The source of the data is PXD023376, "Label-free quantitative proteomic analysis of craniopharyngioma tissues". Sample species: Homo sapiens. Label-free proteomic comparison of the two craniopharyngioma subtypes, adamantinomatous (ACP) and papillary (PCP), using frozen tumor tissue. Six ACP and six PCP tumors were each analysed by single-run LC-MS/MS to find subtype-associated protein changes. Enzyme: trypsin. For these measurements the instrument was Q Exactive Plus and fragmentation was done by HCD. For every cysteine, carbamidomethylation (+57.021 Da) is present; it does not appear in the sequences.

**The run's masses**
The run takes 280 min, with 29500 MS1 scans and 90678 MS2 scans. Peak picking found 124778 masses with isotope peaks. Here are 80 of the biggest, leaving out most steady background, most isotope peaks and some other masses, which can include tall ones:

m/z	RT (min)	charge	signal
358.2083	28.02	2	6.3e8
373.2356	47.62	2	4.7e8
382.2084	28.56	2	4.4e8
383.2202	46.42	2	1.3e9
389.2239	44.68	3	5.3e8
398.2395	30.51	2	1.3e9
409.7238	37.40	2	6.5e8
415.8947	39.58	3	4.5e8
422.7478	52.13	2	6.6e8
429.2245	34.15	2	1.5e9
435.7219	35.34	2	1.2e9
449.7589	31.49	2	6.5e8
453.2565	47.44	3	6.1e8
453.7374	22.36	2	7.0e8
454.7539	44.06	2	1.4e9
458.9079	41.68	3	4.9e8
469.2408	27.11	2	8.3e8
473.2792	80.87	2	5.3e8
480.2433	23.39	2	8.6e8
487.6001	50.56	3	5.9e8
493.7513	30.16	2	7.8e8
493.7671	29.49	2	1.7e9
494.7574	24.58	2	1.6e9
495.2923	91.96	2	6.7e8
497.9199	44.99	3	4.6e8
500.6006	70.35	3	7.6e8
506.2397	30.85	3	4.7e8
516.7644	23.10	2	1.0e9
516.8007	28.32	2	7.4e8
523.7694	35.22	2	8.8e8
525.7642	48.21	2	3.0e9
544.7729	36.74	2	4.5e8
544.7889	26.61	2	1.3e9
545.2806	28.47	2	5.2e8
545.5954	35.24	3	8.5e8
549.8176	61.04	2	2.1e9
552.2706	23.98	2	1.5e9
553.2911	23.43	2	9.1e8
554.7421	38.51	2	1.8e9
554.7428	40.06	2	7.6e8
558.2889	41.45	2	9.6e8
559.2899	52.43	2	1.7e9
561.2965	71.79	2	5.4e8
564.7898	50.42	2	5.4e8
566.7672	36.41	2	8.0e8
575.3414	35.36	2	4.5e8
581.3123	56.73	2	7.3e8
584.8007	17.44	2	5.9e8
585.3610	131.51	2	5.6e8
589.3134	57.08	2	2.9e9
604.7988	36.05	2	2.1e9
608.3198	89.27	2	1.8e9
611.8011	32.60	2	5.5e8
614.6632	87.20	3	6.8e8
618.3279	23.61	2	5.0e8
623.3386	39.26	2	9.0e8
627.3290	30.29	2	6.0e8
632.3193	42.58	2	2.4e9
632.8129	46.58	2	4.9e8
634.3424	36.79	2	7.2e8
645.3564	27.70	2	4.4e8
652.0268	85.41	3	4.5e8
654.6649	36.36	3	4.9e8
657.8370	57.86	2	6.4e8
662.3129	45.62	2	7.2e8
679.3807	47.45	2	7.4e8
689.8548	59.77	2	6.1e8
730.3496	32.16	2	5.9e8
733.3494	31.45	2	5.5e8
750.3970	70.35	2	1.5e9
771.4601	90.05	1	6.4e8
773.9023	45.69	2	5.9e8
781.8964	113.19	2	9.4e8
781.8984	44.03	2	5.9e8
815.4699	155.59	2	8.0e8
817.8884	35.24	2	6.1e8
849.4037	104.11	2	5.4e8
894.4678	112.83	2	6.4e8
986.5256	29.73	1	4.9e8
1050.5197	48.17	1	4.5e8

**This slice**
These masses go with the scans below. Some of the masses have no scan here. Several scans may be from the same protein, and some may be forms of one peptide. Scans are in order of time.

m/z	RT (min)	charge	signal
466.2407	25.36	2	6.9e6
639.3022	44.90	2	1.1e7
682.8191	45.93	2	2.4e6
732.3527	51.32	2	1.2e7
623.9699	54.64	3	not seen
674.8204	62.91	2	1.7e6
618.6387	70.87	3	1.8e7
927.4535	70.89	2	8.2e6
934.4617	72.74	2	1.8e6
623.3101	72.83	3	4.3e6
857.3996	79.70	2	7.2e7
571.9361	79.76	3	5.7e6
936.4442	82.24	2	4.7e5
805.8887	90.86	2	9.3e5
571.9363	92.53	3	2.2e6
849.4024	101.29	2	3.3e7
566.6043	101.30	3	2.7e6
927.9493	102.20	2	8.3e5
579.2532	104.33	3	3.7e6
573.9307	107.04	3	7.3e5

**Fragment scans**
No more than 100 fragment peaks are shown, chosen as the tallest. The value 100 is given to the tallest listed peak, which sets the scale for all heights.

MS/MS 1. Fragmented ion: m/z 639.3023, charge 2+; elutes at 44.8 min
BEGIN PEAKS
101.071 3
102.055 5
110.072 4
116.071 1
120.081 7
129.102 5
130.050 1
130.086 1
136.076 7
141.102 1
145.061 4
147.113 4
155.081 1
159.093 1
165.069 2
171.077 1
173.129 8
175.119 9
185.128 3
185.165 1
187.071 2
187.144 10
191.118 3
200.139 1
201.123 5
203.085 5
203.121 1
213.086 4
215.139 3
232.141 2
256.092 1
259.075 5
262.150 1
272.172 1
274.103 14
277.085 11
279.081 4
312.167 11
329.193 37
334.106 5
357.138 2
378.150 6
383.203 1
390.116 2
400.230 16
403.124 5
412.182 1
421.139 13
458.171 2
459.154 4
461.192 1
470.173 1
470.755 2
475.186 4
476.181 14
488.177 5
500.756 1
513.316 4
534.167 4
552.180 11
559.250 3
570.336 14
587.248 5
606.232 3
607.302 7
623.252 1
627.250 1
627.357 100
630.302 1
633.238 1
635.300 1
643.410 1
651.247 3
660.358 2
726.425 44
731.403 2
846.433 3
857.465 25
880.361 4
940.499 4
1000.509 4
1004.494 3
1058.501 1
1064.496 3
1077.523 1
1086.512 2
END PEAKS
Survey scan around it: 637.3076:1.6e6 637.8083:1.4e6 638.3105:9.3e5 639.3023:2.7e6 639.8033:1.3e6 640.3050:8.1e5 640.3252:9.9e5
ID: SGEM(ox)MVGGLAPGR (0.99)
From: Glial fibrillary acidic protein (GFAP, P14136)
Peaks accounted for: 102.055 is immonium E | 145.061 is b2 | 155.081 is internal PG | 175.119 is y1 | 185.128 is internal LA | 187.071 is internal GE | 232.141 is y2 | 256.092 is b3-H2O | 259.075 is internal EM(ox)-H2O | 274.103 is b3 | 277.085 is internal EM(ox) | 279.081 is internal M(ox)M | 312.167 is y3-NH3 | 329.193 is y3 | 334.106 is internal GEM(ox) | 357.138 is b4-CH4SO | 378.150 is internal M(ox)MV | 383.203 is y4-NH3 | 400.230 is y4 | 403.124 is b4-H2O | 421.139 is b4 | 488.177 is b5-CH4SO | 513.316 is y5 | 534.167 is b5-H2O | 552.180 is b5 | 570.336 is y6 | 587.248 is b6-CH4SO | 607.302 is prec-CH4SO++ | 623.252 is a6 | 627.357 is y7 | 630.302 is prec-H2O++ | 633.238 is b6-H2O | 651.247 is b6 | 726.425 is y8 | 857.465 is y9 | 940.499 is y10-CH4SO | 1004.494 is y10

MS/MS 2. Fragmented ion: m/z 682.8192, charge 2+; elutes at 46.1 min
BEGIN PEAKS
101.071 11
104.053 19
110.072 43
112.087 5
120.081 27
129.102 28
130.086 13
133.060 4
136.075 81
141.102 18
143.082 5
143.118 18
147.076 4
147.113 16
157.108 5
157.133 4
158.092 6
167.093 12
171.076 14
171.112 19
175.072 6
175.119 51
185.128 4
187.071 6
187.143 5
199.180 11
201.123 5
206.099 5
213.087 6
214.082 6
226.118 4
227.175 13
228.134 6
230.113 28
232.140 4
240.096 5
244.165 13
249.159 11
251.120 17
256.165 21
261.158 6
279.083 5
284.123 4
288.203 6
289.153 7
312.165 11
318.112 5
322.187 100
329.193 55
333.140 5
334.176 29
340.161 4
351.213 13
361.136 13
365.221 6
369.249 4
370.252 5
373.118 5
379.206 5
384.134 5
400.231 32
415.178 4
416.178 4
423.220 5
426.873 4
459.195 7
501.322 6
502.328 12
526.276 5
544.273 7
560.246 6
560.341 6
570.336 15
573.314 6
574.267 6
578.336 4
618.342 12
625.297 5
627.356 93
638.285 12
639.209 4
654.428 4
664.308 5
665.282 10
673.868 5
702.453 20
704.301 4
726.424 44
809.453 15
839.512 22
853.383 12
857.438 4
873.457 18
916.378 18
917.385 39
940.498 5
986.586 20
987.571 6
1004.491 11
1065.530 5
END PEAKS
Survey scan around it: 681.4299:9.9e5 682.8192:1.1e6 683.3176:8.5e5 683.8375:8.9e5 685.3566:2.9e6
Against scan 1, the neutral mass is about 87.03 Da heavier. Recurring here: that scan's y1, y2, y3, y4, y6, y7, y8 and y10. Moved by the same mass: scan 1's b3 to 361.136 (b4 here), b5 to 639.209 (b6 here).
ID: SSGEMM(ox)VGGLAPGR (0.98)
From: Glial fibrillary acidic protein (GFAP, P14136)
Peaks accounted for: 104.053 is immonium M | 112.087 is immonium R-NH3 | 147.076 is a2 | 157.108 is y1-H2O | 158.092 is y1-NH3 | 175.072 is b2 | 175.119 is y1 | 214.082 is b3-H2O | 226.118 is internal APG | 228.134 is internal GGL | 232.140 is y2 | 312.165 is y3-NH3 | 318.112 is internal GEM | 329.193 is y3 | 333.140 is a4 | 361.136 is b4 | 400.231 is y4 | 570.336 is y6 | 627.356 is y7 | 639.209 is b6 | 726.424 is y8 | 873.457 is y9 | 940.498 is y10-CH4SO | 1004.491 is y10

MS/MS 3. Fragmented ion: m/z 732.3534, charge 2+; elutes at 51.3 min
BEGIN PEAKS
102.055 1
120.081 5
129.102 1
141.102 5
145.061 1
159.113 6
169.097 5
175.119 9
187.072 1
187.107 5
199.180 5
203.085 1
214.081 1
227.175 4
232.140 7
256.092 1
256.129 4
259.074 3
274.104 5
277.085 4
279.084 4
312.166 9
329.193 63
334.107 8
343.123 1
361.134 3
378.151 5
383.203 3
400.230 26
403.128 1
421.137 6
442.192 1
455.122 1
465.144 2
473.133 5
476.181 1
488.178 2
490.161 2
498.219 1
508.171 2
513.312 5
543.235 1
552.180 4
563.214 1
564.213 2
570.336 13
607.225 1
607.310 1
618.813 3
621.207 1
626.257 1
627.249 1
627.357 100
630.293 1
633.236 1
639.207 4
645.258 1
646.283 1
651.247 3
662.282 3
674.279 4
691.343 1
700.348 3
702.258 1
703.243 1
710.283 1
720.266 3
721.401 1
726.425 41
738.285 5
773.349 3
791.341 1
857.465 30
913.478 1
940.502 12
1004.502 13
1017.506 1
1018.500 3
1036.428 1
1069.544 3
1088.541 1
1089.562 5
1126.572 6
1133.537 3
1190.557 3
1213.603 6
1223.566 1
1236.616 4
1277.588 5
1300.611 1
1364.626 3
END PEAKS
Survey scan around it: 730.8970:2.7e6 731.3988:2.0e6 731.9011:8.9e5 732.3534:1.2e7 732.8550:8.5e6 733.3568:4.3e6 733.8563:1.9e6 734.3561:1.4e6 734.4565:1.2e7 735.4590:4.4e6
Against scan 2, the neutral mass is about 99.07 Da heavier. Shared peaks include that scan's y1, y2, y3, y4, y6, y7, y8 and y10. Shifted by that mass: scan 2's b6 to 738.285 (b7 here).
ID: VSSGEM(ox)MVGGLAPGR (0.99)
From: Glial fibrillary acidic protein (GFAP, P14136)
Peaks accounted for: 102.055 is immonium E | 145.061 is internal SG | 159.113 is a2 | 169.097 is b2-H2O | 175.119 is y1 | 187.072 is internal GE | 187.107 is b2 | 232.140 is y2 | 256.092 is internal SGE-H2O | 256.129 is b3-H2O | 259.074 is internal EM(ox)-H2O | 274.104 is internal SGE | 277.085 is internal EM(ox) | 279.084 is internal M(ox)M | 312.166 is y3-NH3 | 329.193 is y3 | 334.107 is internal GEM(ox) | 361.134 is internal SSGE | 378.151 is internal M(ox)MV | 383.203 is y4-NH3 | 400.230 is y4 | 421.137 is internal SGEM(ox) | 442.192 is b5-H2O | 465.144 is internal GEM(ox)M | 513.312 is y5 | 570.336 is y6 | 627.357 is y7 | 630.293 is y13-H2O++ | 674.279 is b7-CH4SO | 710.283 is a7 | 720.266 is b7-H2O | 726.425 is y8 | 738.285 is b7 | 773.349 is b8-CH4SO | 857.465 is y9 | 940.502 is y10-CH4SO | 1004.502 is y10 | 1069.544 is y11-CH4SO | 1126.572 is y12-CH4SO | 1133.537 is y11 | 1190.557 is y12 | 1213.603 is y13-CH4SO | 1277.588 is y13 | 1364.626 is y14

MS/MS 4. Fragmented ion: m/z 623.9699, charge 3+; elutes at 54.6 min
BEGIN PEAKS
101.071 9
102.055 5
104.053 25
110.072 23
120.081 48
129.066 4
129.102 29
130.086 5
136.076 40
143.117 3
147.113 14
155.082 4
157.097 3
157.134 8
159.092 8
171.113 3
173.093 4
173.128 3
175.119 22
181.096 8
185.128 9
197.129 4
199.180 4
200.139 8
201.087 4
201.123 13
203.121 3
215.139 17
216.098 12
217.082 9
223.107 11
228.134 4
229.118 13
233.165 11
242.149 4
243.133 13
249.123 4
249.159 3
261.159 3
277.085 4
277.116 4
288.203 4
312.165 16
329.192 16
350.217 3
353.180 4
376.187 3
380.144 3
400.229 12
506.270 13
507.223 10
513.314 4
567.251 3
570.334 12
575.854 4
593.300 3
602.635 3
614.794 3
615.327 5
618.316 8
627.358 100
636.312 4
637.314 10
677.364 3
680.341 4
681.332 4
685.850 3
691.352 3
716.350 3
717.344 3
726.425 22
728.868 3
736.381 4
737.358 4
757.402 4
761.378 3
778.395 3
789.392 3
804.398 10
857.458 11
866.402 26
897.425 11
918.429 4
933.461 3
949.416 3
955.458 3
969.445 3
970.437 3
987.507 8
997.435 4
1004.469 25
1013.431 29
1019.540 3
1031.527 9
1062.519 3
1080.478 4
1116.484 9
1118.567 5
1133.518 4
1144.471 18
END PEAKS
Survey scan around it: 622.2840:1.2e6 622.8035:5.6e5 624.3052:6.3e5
Against scan 3, the neutral mass is about 406.20 Da heavier. Shared peaks include scan 3's y1, y3, y4, y5, y6, y7, y8 and y9. Shifted by that mass: scan 3's b2 to 593.300 (b5 here), b7 to 1144.471 (b10 here).
ID: RSYVSSGEM(ox)MVGGLAPGR (0.99)
From: Glial fibrillary acidic protein (GFAP, P14136)
Peaks accounted for: 102.055 is immonium E | 104.053 is immonium M | 129.102 is internal VG-CO | 136.076 is immonium Y | 143.117 is internal GL-CO | 155.082 is internal PG | 157.097 is internal VG | 157.134 is internal LA-CO | 171.113 is internal GL | 175.119 is y1 | 185.128 is internal LA | 228.134 is internal GGL | 242.149 is internal GLA | 277.085 is internal EM(ox) | 312.165 is y3-NH3 | 329.192 is y3 | 400.229 is y4 | 506.270 is b4 | 507.223 is b9++ | 513.314 is y5 | 570.334 is y6 | 593.300 is b5 | 602.635 is prec-CH4SO+++ | 627.358 is y7 | 680.341 is b6 | 726.425 is y8 | 737.358 is b7 | 857.458 is y9 | 866.402 is b8 | 1013.431 is b9 | 1080.478 is b10-CH4SO | 1116.484 is a10 | 1144.471 is b10

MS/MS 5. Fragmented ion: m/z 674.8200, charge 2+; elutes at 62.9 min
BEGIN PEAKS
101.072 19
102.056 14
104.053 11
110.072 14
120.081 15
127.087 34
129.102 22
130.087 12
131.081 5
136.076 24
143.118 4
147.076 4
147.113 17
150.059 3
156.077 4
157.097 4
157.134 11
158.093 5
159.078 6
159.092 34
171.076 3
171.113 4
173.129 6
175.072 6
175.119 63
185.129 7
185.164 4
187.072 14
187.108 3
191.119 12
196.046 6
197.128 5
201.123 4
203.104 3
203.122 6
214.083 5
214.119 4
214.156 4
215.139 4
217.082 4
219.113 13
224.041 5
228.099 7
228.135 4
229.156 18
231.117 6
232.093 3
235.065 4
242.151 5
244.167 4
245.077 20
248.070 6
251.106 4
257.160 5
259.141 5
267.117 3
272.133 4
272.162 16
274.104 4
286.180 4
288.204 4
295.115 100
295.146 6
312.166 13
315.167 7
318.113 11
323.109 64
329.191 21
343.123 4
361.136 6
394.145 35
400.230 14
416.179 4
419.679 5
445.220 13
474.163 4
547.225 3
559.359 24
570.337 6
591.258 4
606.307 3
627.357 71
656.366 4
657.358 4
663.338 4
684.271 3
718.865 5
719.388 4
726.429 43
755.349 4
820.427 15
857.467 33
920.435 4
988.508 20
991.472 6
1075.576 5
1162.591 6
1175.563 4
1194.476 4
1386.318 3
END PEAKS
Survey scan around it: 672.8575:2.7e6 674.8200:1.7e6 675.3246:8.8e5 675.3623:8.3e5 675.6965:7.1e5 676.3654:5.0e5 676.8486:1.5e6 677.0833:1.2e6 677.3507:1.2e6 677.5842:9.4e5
Relative to scan 2, this peptide measures about 16.00 Da lighter. Recurring here: that scan's b2, b4, y1, y3, y4, y6, y7 and y8. Moved by the same mass: that scan's y9 to 857.467, y10 to 988.508.
ID: SSGEMMVGGLAPGR (0.99)
From: Glial fibrillary acidic protein (GFAP, P14136)
Peaks accounted for: 102.056 is immonium E | 104.053 is immonium M | 147.076 is a2 | 158.093 is y1-NH3 | 175.072 is b2 | 175.119 is y1 | 214.083 is b3-H2O | 214.119 is internal VGG | 228.135 is internal GGL | 232.093 is b3 | 242.151 is internal GLA | 274.104 is internal SGE | 312.166 is y3-NH3 | 318.113 is internal GEM | 329.191 is y3 | 343.123 is b4-H2O | 361.136 is b4 | 400.230 is y4 | 474.163 is b5-H2O | 570.337 is y6 | 627.357 is y7 | 726.429 is y8 | 857.467 is y9 | 988.508 is y10

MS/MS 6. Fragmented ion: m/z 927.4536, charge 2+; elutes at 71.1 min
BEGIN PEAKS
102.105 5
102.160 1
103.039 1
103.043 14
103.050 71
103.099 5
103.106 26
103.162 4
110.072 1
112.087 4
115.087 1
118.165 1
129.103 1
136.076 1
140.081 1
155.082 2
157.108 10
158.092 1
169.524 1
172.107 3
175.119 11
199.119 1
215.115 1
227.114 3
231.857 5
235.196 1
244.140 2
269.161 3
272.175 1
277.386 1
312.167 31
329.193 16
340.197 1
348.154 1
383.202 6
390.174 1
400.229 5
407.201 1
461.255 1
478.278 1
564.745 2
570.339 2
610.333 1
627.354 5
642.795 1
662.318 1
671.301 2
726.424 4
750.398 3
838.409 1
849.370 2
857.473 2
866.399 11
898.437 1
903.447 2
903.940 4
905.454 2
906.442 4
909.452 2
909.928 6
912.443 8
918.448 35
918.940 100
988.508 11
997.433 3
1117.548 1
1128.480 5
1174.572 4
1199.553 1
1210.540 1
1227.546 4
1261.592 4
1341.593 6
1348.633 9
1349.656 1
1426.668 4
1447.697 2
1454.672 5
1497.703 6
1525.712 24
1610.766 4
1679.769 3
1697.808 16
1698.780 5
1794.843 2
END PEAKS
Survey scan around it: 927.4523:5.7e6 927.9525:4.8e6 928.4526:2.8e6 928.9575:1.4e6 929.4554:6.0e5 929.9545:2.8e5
Relative to scan 4, the neutral mass is about 16.00 Da lighter. Shared peaks include that scan's b8, y1, y3, y4, y6, y7, y8 and y9. Moved by the same mass: that scan's b9 to 997.433, b10 to 1128.480.
ID: RSYVSSGEMMVGGLAPGR (0.99)
From: Glial fibrillary acidic protein (GFAP, P14136)
Peaks accounted for: 112.087 is immonium R-NH3 | 136.076 is immonium Y | 155.082 is internal PG | 157.108 is y1-H2O | 158.092 is y1-NH3 | 175.119 is y1 | 215.115 is y2-NH3 | 227.114 is b2-NH3 | 244.140 is b2 | 312.167 is y3-NH3 | 329.193 is y3 | 383.202 is y4-NH3 | 390.174 is b3-NH3 | 400.229 is y4 | 407.201 is b3 | 564.745 is b10++ | 570.339 is y6 | 610.333 is y7-NH3 | 627.354 is y7 | 642.795 is b12++ | 662.318 is b6-H2O | 671.301 is b13++ | 726.424 is y8 | 838.409 is a8 | 849.370 is b8-NH3 | 857.473 is y9 | 866.399 is b8 | 918.448 is prec-H2O++ | 918.940 is prec-NH3++ | 988.508 is y10 | 997.433 is b9 | 1117.548 is y11 | 1128.480 is b10 | 1174.572 is y12 | 1199.553 is a11 | 1227.546 is b11 | 1261.592 is y13 | 1341.593 is b13 | 1348.633 is y14 | 1447.697 is y15 | 1454.672 is b14 | 1525.712 is b15 | 1610.766 is y16 | 1679.769 is b17 | 1697.808 is y17

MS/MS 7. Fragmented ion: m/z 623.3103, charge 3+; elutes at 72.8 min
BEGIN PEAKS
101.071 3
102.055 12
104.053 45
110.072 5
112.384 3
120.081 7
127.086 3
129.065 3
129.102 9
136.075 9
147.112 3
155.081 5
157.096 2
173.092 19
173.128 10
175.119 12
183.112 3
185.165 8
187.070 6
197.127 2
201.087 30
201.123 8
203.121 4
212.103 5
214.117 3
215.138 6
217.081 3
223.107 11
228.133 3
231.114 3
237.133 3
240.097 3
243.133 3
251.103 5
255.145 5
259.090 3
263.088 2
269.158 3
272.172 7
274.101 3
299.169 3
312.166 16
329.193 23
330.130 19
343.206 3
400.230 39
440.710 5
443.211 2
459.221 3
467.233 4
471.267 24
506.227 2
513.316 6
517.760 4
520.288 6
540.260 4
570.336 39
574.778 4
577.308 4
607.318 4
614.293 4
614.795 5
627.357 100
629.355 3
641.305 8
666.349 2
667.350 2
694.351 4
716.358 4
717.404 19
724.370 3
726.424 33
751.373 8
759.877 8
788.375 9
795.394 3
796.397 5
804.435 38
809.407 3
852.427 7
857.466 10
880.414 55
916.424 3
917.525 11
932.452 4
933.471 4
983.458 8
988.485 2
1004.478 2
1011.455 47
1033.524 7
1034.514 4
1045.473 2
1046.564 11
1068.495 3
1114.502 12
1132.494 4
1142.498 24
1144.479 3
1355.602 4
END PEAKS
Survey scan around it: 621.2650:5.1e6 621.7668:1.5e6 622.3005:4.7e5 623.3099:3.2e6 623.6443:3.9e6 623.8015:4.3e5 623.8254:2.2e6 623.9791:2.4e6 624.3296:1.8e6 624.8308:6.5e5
Compared with scan 6, the neutral mass is about 14.02 Da heavier. Recurring here: scan 6's y1, y3, y4, y6, y7, y8 and y9. Shifted by that mass: scan 6's b8 to 880.414, b9 to 1011.455, b10 to 1142.498, b13 to 1355.602.
ID: R(me)SYVSSGEMMVGGLAPGR (0.85)
From: Glial fibrillary acidic protein (GFAP, P14136)
Peaks accounted for: 102.055 is immonium E | 104.053 is immonium M | 127.086 is internal PG-CO | 129.102 is internal VG-CO | 136.075 is immonium Y | 155.081 is internal PG | 157.096 is internal VG | 175.119 is y1 | 187.070 is internal GE | 203.121 is internal MV-CO | 214.117 is internal VGG | 223.107 is internal SY-CO | 228.133 is internal GGL | 231.114 is internal MV | 251.103 is internal SY | 263.088 is internal MM | 274.101 is internal SGE | 299.169 is internal GGLA | 312.166 is y3-NH3 | 329.193 is y3 | 400.230 is y4 | 440.710 is b8++ | 506.227 is b9++ | 513.316 is y5 | 520.288 is b4 | 570.336 is y6 | 607.318 is b5 | 627.357 is y7 | 694.351 is b6 | 726.424 is y8 | 751.373 is b7 | 857.466 is y9 | 880.414 is b8 | 983.458 is a9 | 1011.455 is b9 | 1114.502 is a10 | 1142.498 is b10 | 1355.602 is b13

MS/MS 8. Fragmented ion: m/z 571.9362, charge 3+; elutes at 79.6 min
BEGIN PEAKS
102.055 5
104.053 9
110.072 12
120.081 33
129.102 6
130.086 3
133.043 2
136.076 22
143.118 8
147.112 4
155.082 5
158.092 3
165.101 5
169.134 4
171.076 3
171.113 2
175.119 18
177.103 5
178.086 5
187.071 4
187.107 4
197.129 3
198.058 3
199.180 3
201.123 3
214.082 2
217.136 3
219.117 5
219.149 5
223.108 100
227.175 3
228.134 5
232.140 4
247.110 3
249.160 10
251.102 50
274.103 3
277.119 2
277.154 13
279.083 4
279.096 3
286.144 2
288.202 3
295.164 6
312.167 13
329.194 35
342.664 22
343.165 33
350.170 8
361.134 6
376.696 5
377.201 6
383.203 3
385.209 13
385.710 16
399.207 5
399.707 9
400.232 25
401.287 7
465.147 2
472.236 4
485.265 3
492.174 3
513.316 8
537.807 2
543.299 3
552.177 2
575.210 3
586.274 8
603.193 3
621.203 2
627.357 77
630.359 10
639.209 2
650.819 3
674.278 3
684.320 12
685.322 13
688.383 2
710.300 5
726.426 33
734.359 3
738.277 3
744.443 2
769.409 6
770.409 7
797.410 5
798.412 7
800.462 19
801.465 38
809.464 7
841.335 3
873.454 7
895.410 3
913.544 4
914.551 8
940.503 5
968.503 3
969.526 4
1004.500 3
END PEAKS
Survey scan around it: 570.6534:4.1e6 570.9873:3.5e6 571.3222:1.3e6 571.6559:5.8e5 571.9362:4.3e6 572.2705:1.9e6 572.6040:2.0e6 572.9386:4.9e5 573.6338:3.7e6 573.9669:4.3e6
Relative to scan 4, the neutral mass is about 156.10 Da lighter. Recurring here: scan 4's y1, y3, y4, y5, y7 and y8. Shifted by that mass: that scan's b4 to 350.170 (b3 here), b8 to 710.300 (b7 here).
ID: SYVSSGEMM(ox)VGGLAPGR (0.98)
From: Glial fibrillary acidic protein (GFAP, P14136)
Peaks accounted for: 102.055 is immonium E | 104.053 is immonium M | 136.076 is immonium Y | 143.118 is internal GL-CO | 155.082 is internal PG | 158.092 is y1-NH3 | 165.101 is y3++ | 171.113 is internal GL | 175.119 is y1 | 187.071 is internal GE | 187.107 is internal VS | 219.117 is internal M(ox)V-CO | 223.108 is a2 | 228.134 is internal GGL | 232.140 is y2 | 247.110 is internal M(ox)V | 251.102 is b2 | 274.103 is internal SGE | 277.154 is y6-NH3++ | 279.083 is internal MM(ox) | 312.167 is y3-NH3 | 329.194 is y3 | 350.170 is b3 | 361.134 is internal SSGE | 383.203 is y4-NH3 | 400.232 is y4 | 465.147 is internal GEMM(ox) | 513.316 is y5 | 627.357 is y7 | 710.300 is b7 | 726.426 is y8 | 809.464 is y9-CH4SO | 841.335 is b8 | 873.454 is y9 | 940.503 is y10-CH4SO | 1004.500 is y10

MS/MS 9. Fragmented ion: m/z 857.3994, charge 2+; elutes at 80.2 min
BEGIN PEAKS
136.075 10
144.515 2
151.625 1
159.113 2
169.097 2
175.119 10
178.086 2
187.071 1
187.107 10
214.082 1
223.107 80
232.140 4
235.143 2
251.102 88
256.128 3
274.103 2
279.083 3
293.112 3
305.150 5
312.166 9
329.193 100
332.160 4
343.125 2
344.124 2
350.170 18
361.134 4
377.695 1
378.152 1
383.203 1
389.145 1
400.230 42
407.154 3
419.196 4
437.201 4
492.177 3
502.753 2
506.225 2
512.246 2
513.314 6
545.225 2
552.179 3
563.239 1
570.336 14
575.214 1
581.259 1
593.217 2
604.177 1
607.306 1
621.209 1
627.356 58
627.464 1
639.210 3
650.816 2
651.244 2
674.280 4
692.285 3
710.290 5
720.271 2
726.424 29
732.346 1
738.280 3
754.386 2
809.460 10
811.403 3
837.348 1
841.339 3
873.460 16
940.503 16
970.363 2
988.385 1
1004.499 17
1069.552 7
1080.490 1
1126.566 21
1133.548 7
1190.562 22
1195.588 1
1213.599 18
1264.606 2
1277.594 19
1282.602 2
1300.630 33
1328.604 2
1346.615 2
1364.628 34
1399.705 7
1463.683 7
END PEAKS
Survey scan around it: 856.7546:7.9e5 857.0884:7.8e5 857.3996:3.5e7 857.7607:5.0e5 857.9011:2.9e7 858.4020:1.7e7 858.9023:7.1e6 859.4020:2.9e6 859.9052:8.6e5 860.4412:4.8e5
The same neutral mass as scan 8, in a different charge state. Recurring here: scan 8's y2, y3, y4, y5, y7, y8, y9 and y10.
ID: SYVSSGEMM(ox)VGGLAPGR (0.99)
From: Glial fibrillary acidic protein (GFAP, P14136)
Peaks accounted for: 136.075 is immonium Y | 159.113 is internal VS-CO | 169.097 is internal AP | 175.119 is y1 | 187.071 is internal GE | 187.107 is internal VS | 223.107 is a2 | 232.140 is y2 | 251.102 is b2 | 274.103 is internal SGE | 279.083 is internal MM(ox) | 312.166 is y3-NH3 | 329.193 is y3 | 332.160 is b3-H2O | 350.170 is b3 | 361.134 is internal SSGE | 378.152 is internal MM(ox)V | 383.203 is y4-NH3 | 400.230 is y4 | 419.196 is b4-H2O | 437.201 is b4 | 502.753 is y10++ | 506.225 is b5-H2O | 513.314 is y5 | 563.239 is b6-H2O | 570.336 is y6 | 581.259 is b6 | 627.356 is y7 | 692.285 is b7-H2O | 726.424 is y8 | 732.346 is y15++ | 809.460 is y9-CH4SO | 841.339 is b8 | 873.460 is y9 | 940.503 is y10-CH4SO | 970.363 is b9-H2O | 1004.499 is y10 | 1126.566 is y12-CH4SO | 1133.548 is y11 | 1190.562 is y12 | 1213.599 is y13-CH4SO | 1277.594 is y13 | 1300.630 is y14-CH4SO | 1346.615 is y14-H2O | 1364.628 is y14 | 1399.705 is y15-CH4SO | 1463.683 is y15

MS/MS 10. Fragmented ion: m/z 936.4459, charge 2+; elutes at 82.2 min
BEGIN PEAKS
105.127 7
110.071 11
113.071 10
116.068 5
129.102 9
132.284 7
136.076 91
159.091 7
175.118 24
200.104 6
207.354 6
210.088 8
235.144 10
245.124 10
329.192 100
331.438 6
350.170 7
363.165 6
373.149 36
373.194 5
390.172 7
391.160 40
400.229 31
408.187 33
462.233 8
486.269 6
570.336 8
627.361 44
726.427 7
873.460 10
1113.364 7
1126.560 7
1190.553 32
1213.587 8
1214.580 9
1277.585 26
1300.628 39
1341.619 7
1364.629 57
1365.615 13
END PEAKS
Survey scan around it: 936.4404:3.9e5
ID: RSYVSSGEMM(ox)VGGLAPGR isolated at M+2 (0.65); else RSYVSSGEM(ox)MVGGLAPGR isolated at M+2 (0.25)
Same sequence; the site is what is uncertain.
From: Glial fibrillary acidic protein (GFAP, P14136)
Peaks accounted for (top candidate): 136.076 is immonium Y | 175.118 is y1 | 329.192 is y3 | 350.170 is internal SYV | 390.172 is b3-NH3 | 400.229 is y4 | 570.336 is y6 | 627.361 is y7 | 726.427 is y8 | 873.460 is y9 | 1126.560 is y12-CH4SO | 1190.553 is y12 | 1277.585 is y13 | 1300.628 is y14-CH4SO | 1364.629 is y14

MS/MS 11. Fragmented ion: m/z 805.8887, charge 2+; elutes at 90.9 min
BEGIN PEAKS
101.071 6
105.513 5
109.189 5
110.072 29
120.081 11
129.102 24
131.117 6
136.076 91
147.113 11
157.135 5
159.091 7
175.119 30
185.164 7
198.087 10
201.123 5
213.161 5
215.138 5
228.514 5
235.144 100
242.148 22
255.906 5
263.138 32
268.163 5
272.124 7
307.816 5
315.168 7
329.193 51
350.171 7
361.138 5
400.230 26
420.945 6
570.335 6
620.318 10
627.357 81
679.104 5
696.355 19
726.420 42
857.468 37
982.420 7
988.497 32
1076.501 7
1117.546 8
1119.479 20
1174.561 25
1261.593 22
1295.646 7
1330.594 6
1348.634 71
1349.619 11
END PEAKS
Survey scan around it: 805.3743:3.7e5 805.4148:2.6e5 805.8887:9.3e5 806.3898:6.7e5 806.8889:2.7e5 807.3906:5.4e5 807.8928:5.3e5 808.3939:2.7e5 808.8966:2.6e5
Compared with scan 6, the neutral mass is about 243.13 Da lighter. Recurring here: scan 6's y7, y8, y9, y10, y11, y12, y13 and y14.
ID: YVSSGEMMVGGLAPGR (0.99)
From: Glial fibrillary acidic protein (GFAP, P14136)
Peaks accounted for: 136.076 is immonium Y | 175.119 is y1 | 235.144 is a2 | 242.148 is internal GLA | 263.138 is b2 | 329.193 is y3 | 350.171 is b3 | 361.138 is internal SSGE | 400.230 is y4 | 570.335 is y6 | 627.357 is y7 | 726.420 is y8 | 857.468 is y9 | 988.497 is y10 | 1117.546 is y11 | 1174.561 is y12 | 1261.593 is y13 | 1348.634 is y14

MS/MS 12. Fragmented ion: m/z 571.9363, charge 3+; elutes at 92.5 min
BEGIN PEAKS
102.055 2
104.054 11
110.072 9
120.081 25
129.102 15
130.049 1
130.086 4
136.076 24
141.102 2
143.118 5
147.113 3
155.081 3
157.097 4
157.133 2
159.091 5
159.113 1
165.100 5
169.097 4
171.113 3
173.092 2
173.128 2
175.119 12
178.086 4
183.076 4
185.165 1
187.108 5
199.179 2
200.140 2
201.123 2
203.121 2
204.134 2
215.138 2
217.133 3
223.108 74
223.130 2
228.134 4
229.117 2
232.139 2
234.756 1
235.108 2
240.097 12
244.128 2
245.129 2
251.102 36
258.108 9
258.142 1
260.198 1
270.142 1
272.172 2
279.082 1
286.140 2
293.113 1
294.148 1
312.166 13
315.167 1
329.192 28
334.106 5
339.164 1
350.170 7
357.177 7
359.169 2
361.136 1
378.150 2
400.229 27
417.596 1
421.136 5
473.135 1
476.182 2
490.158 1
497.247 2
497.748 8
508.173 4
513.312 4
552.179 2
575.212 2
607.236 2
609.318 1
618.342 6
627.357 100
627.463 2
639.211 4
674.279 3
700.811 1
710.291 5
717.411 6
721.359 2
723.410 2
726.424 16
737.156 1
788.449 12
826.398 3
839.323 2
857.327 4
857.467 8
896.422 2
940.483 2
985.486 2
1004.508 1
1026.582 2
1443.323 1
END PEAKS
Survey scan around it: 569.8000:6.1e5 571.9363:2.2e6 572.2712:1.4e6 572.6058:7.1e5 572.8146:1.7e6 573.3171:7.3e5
Same precursor as scan 8, but 13 min later. A modification may sit on another residue here, which would move the fragments between the two sites. The peaks in common include that scan's y2, y3, y3++, y4, y5, y7, y8 and y10.
ID: SYVSSGEM(ox)MVGGLAPGR (0.99)
From: Glial fibrillary acidic protein (GFAP, P14136)
Peaks accounted for: 102.055 is immonium E | 104.054 is immonium M | 129.102 is internal VG-CO | 136.076 is immonium Y | 141.102 is internal AP-CO | 143.118 is internal GL-CO | 155.081 is internal PG | 157.097 is internal VG | 159.113 is internal VS-CO | 165.100 is y3++ | 169.097 is internal AP | 171.113 is internal GL | 175.119 is y1 | 187.108 is internal VS | 223.108 is a2 | 228.134 is internal GGL | 232.139 is y2 | 251.102 is b2 | 279.082 is internal M(ox)M | 312.166 is y3-NH3 | 329.192 is y3 | 334.106 is internal GEM(ox) | 350.170 is b3 | 361.136 is internal SSGE | 378.150 is internal M(ox)MV | 400.229 is y4 | 421.136 is internal SGEM(ox) | 513.312 is y5 | 627.357 is y7 | 710.291 is b7 | 726.424 is y8 | 839.323 is b8-H2O | 857.327 is b8 | 857.467 is y9 | 1004.508 is y10

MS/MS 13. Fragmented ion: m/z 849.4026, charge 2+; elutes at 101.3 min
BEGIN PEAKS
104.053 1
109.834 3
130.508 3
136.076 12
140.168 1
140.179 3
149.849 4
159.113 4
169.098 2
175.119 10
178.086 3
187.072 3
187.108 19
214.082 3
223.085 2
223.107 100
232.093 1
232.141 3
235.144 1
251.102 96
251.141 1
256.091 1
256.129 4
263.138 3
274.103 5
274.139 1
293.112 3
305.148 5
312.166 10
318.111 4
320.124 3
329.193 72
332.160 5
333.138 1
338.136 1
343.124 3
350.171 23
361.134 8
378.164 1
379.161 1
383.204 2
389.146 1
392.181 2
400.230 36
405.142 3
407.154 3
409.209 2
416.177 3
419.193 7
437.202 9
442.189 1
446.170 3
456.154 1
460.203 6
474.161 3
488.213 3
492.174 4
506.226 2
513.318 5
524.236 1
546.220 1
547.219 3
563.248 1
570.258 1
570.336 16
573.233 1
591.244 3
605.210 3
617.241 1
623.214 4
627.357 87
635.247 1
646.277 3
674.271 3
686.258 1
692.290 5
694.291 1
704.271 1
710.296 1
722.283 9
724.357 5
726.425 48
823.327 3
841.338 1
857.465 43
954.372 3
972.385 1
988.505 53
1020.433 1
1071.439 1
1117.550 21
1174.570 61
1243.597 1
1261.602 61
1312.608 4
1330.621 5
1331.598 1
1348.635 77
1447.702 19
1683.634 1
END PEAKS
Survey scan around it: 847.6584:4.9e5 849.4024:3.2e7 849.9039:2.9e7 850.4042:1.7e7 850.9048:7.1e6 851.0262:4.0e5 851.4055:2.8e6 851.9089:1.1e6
Compared with scan 9, this peptide measures about 15.99 Da lighter. Shared peaks include scan 9's y1, y2, y3, y4, y5, y6, y7 and y8. Moved by the same mass: scan 9's y9 to 857.465, y10 to 988.505, y11 to 1117.550, y12 to 1174.570, y13 to 1261.602.
ID: SYVSSGEMMVGGLAPGR (0.99)
From: Glial fibrillary acidic protein (GFAP, P14136)
Peaks accounted for: 104.053 is immonium M | 136.076 is immonium Y | 159.113 is internal VS-CO | 169.098 is internal AP | 175.119 is y1 | 187.072 is internal GE | 187.108 is internal VS | 214.082 is internal SSG-H2O | 223.107 is a2 | 232.093 is internal SSG | 232.141 is y2 | 235.144 is internal YV-CO | 251.102 is b2 | 256.091 is internal SGE-H2O | 256.129 is internal VSS-H2O | 263.138 is internal YV | 274.103 is internal SGE | 274.139 is internal VSS | 312.166 is y3-NH3 | 318.111 is internal GEM | 329.193 is y3 | 332.160 is b3-H2O | 350.171 is b3 | 361.134 is internal SSGE | 383.204 is y4-NH3 | 400.230 is y4 | 405.142 is internal SGEM | 409.209 is a4 | 419.193 is b4-H2O | 437.202 is b4 | 506.226 is b5-H2O | 513.318 is y5 | 524.236 is b5 | 563.248 is b6-H2O | 570.336 is y6 | 627.357 is y7 | 692.290 is b7-H2O | 710.296 is b7 | 724.357 is y15++ | 726.425 is y8 | 823.327 is b8-H2O | 841.338 is b8 | 857.465 is y9 | 954.372 is b9-H2O | 972.385 is b9 | 988.505 is y10 | 1071.439 is b10 | 1117.550 is y11 | 1174.570 is y12 | 1243.597 is y13-H2O | 1261.602 is y13 | 1330.621 is y14-H2O | 1331.598 is y14-NH3 | 1348.635 is y14 | 1447.702 is y15

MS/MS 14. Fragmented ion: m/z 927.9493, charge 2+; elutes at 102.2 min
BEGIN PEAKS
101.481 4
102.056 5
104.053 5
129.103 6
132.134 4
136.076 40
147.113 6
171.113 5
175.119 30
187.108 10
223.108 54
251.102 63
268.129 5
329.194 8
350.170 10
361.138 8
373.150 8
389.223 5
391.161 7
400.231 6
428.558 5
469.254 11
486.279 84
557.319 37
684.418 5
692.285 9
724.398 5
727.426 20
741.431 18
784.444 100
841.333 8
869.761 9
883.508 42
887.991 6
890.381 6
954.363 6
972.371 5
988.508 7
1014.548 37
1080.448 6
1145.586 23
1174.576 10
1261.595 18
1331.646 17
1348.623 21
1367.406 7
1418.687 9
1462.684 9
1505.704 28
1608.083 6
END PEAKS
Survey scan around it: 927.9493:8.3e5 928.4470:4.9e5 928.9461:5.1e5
Against scan 13, the neutral mass is about 157.09 Da heavier. The peaks in common include scan 13's b2, b3, b8, b9 and y1. Moved by the same mass: scan 13's y3 to 486.279 (y4 here), y4 to 557.319 (y5 here), y6 to 727.426 (y7 here), y7 to 784.444 (y8 here), y8 to 883.508 (y9 here).
ID: SYVSSGEMMVGGLAPGR(cit)R (0.90)
From: Glial fibrillary acidic protein (GFAP, P14136)
Peaks accounted for: 102.056 is immonium E | 104.053 is immonium M | 136.076 is immonium Y | 171.113 is internal GL | 175.119 is y1 | 187.108 is internal VS | 223.108 is a2 | 251.102 is b2 | 350.170 is b3 | 389.223 is y3 | 469.254 is y4-NH3 | 486.279 is y4 | 557.319 is y5 | 692.285 is b7-H2O | 727.426 is y7 | 784.444 is y8 | 841.333 is b8 | 883.508 is y9 | 954.363 is b9-H2O | 972.371 is b9 | 1014.548 is y10 | 1145.586 is y11 | 1331.646 is y13 | 1418.687 is y14 | 1505.704 is y15

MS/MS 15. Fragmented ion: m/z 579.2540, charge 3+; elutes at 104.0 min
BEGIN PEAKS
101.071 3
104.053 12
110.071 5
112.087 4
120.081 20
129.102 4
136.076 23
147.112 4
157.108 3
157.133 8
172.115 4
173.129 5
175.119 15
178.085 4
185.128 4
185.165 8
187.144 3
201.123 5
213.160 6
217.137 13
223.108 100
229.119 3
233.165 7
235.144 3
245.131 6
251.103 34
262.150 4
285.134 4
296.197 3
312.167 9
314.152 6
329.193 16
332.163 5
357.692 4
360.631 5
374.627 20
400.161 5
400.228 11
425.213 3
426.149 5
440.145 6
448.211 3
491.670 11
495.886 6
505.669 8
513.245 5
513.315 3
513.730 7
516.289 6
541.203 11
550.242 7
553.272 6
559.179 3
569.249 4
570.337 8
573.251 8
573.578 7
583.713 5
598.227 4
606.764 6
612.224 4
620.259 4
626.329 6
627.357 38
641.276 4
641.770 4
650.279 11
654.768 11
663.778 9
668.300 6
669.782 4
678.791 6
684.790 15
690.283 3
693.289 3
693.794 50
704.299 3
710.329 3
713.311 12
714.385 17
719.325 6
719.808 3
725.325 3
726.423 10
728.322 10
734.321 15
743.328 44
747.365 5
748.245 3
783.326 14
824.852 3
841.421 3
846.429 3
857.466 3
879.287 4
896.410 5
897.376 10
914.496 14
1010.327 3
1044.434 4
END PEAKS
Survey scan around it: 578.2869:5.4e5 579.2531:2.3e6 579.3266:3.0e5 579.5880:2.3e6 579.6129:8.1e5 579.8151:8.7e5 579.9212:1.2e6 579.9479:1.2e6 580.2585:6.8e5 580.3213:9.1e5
Compared with scan 13, this peptide measures about 37.95 Da heavier. The peaks in common include scan 13's y1, y3, y4, y5, y6, y7, y8 and y9. Shifted by that mass, divided by the ion's charge: scan 13's b7 to 748.245, b8 to 879.287, b9 to 1010.327, y15++ to 743.328.
ID: SYVSSGEMMVGGLAPGR with a calcium ion in place of two protons (+37.947 Da); the site is not settled (0.90)
From: Glial fibrillary acidic protein (GFAP, P14136)
Peaks accounted for: 104.053 is immonium M | 112.087 is immonium R-NH3 | 136.076 is immonium Y | 157.108 is y1-H2O | 157.133 is internal LA-CO | 175.119 is y1 | 185.128 is internal LA | 223.108 is a2 | 251.103 is b2 | 312.167 is y3-NH3 | 329.193 is y3 | 332.163 is b3-H2O | 400.228 is y4 | 495.886 is y15+++ | 513.315 is y5 | 550.242 is y16+++ | 569.249 is y11-H2O++ | 570.337 is y6 | 573.251 is prec-H2O+++ | 573.578 is prec-NH3+++ | 606.764 is y12++ | 627.357 is y7 | 641.276 is y13-H2O++ | 641.770 is y13-NH3++ | 650.279 is y13++ | 684.790 is y14-H2O++ | 693.794 is y14++ | 726.423 is y8 | 734.321 is y15-H2O++ | 743.328 is y15++ | 748.245 is b7 | 824.852 is y16++ | 857.466 is y9 | 879.287 is b8 | 1010.327 is b9

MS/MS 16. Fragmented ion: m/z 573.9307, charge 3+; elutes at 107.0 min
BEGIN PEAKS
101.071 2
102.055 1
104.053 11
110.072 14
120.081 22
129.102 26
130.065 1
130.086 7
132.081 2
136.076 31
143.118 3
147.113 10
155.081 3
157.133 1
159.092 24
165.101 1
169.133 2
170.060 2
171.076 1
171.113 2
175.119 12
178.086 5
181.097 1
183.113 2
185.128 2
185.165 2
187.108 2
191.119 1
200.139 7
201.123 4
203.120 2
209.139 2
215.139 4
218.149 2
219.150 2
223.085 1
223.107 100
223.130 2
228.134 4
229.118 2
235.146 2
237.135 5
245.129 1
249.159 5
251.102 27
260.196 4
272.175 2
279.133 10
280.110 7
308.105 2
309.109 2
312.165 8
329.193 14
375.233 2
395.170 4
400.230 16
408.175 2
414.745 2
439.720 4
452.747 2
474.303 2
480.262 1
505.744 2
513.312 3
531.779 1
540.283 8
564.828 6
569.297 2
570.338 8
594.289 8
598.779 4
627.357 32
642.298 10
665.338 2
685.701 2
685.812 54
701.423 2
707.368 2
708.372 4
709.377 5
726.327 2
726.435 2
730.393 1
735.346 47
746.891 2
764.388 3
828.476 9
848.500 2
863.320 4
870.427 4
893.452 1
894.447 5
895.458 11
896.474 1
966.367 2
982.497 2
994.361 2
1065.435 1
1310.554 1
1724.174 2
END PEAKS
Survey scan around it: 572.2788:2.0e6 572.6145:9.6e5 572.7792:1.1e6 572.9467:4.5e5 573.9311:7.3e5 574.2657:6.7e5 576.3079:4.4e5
Against scan 13, this peptide measures about 21.98 Da heavier. Recurring here: that scan's b2, y1, y3, y4, y5, y6 and y7. Moved by the same mass, divided by the ion's charge: scan 13's b8 to 863.320, b9 to 994.361, y15++ to 735.346.
ID: SYVSSGEMMVGGLAPGR with a sodium ion in place of a proton (+21.982 Da) (unlocalised) (0.90)
From: Glial fibrillary acidic protein (GFAP, P14136)
Peaks accounted for: 104.053 is immonium M | 136.076 is immonium Y | 143.118 is internal GL-CO | 155.081 is internal PG | 157.133 is internal LA-CO | 165.101 is y3++ | 171.113 is internal GL | 175.119 is y1 | 185.128 is internal LA | 187.108 is internal VS | 223.107 is a2 | 228.134 is internal GGL | 251.102 is b2 | 312.165 is y3-NH3 | 329.193 is y3 | 400.230 is y4 | 513.312 is y5 | 570.338 is y6 | 598.779 is y12++ | 627.357 is y7 | 642.298 is y13++ | 685.812 is y14++ | 735.346 is y15++ | 863.320 is b8 | 966.367 is a9 | 994.361 is b9

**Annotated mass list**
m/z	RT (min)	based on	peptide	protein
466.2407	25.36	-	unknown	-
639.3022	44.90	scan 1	SGEM(ox)MVGGLAPGR	GFAP
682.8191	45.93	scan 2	SSGEMM(ox)VGGLAPGR	GFAP
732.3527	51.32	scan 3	VSSGEM(ox)MVGGLAPGR	GFAP
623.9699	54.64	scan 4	RSYVSSGEM(ox)MVGGLAPGR	GFAP
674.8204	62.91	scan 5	SSGEMMVGGLAPGR	GFAP
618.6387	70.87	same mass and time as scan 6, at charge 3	RSYVSSGEMMVGGLAPGR	GFAP
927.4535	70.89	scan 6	RSYVSSGEMMVGGLAPGR	GFAP
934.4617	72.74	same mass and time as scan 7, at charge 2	R(me)SYVSSGEMMVGGLAPGR	GFAP
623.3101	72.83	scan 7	R(me)SYVSSGEMMVGGLAPGR	GFAP
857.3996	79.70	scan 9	SYVSSGEMM(ox)VGGLAPGR	GFAP
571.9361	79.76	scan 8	SYVSSGEMM(ox)VGGLAPGR	GFAP
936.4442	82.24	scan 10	RSYVSSGEMM(ox)VGGLAPGR isolated at M+2 (site uncertain)	GFAP
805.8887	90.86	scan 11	YVSSGEMMVGGLAPGR	GFAP
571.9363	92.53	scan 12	SYVSSGEM(ox)MVGGLAPGR	GFAP
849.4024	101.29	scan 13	SYVSSGEMMVGGLAPGR	GFAP
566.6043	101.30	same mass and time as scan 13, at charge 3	SYVSSGEMMVGGLAPGR	GFAP
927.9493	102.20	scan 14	SYVSSGEMMVGGLAPGR(cit)R	GFAP
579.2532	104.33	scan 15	SYVSSGEMMVGGLAPGR + a calcium ion in place of two protons (+37.947 Da) (site open)	GFAP
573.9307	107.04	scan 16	SYVSSGEMMVGGLAPGR + a sodium ion in place of a proton (+21.982 Da) (site open)	GFAP

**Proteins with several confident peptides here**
- Scans 1, 2, 3, 4, 5, 6, 7, 8, 9, 10, 11, 12, 13, 14, 15 and 16: 7 peptides of Glial fibrillary acidic protein (GFAP, P14136). These scans cover residues 12-30 of its 432 residues.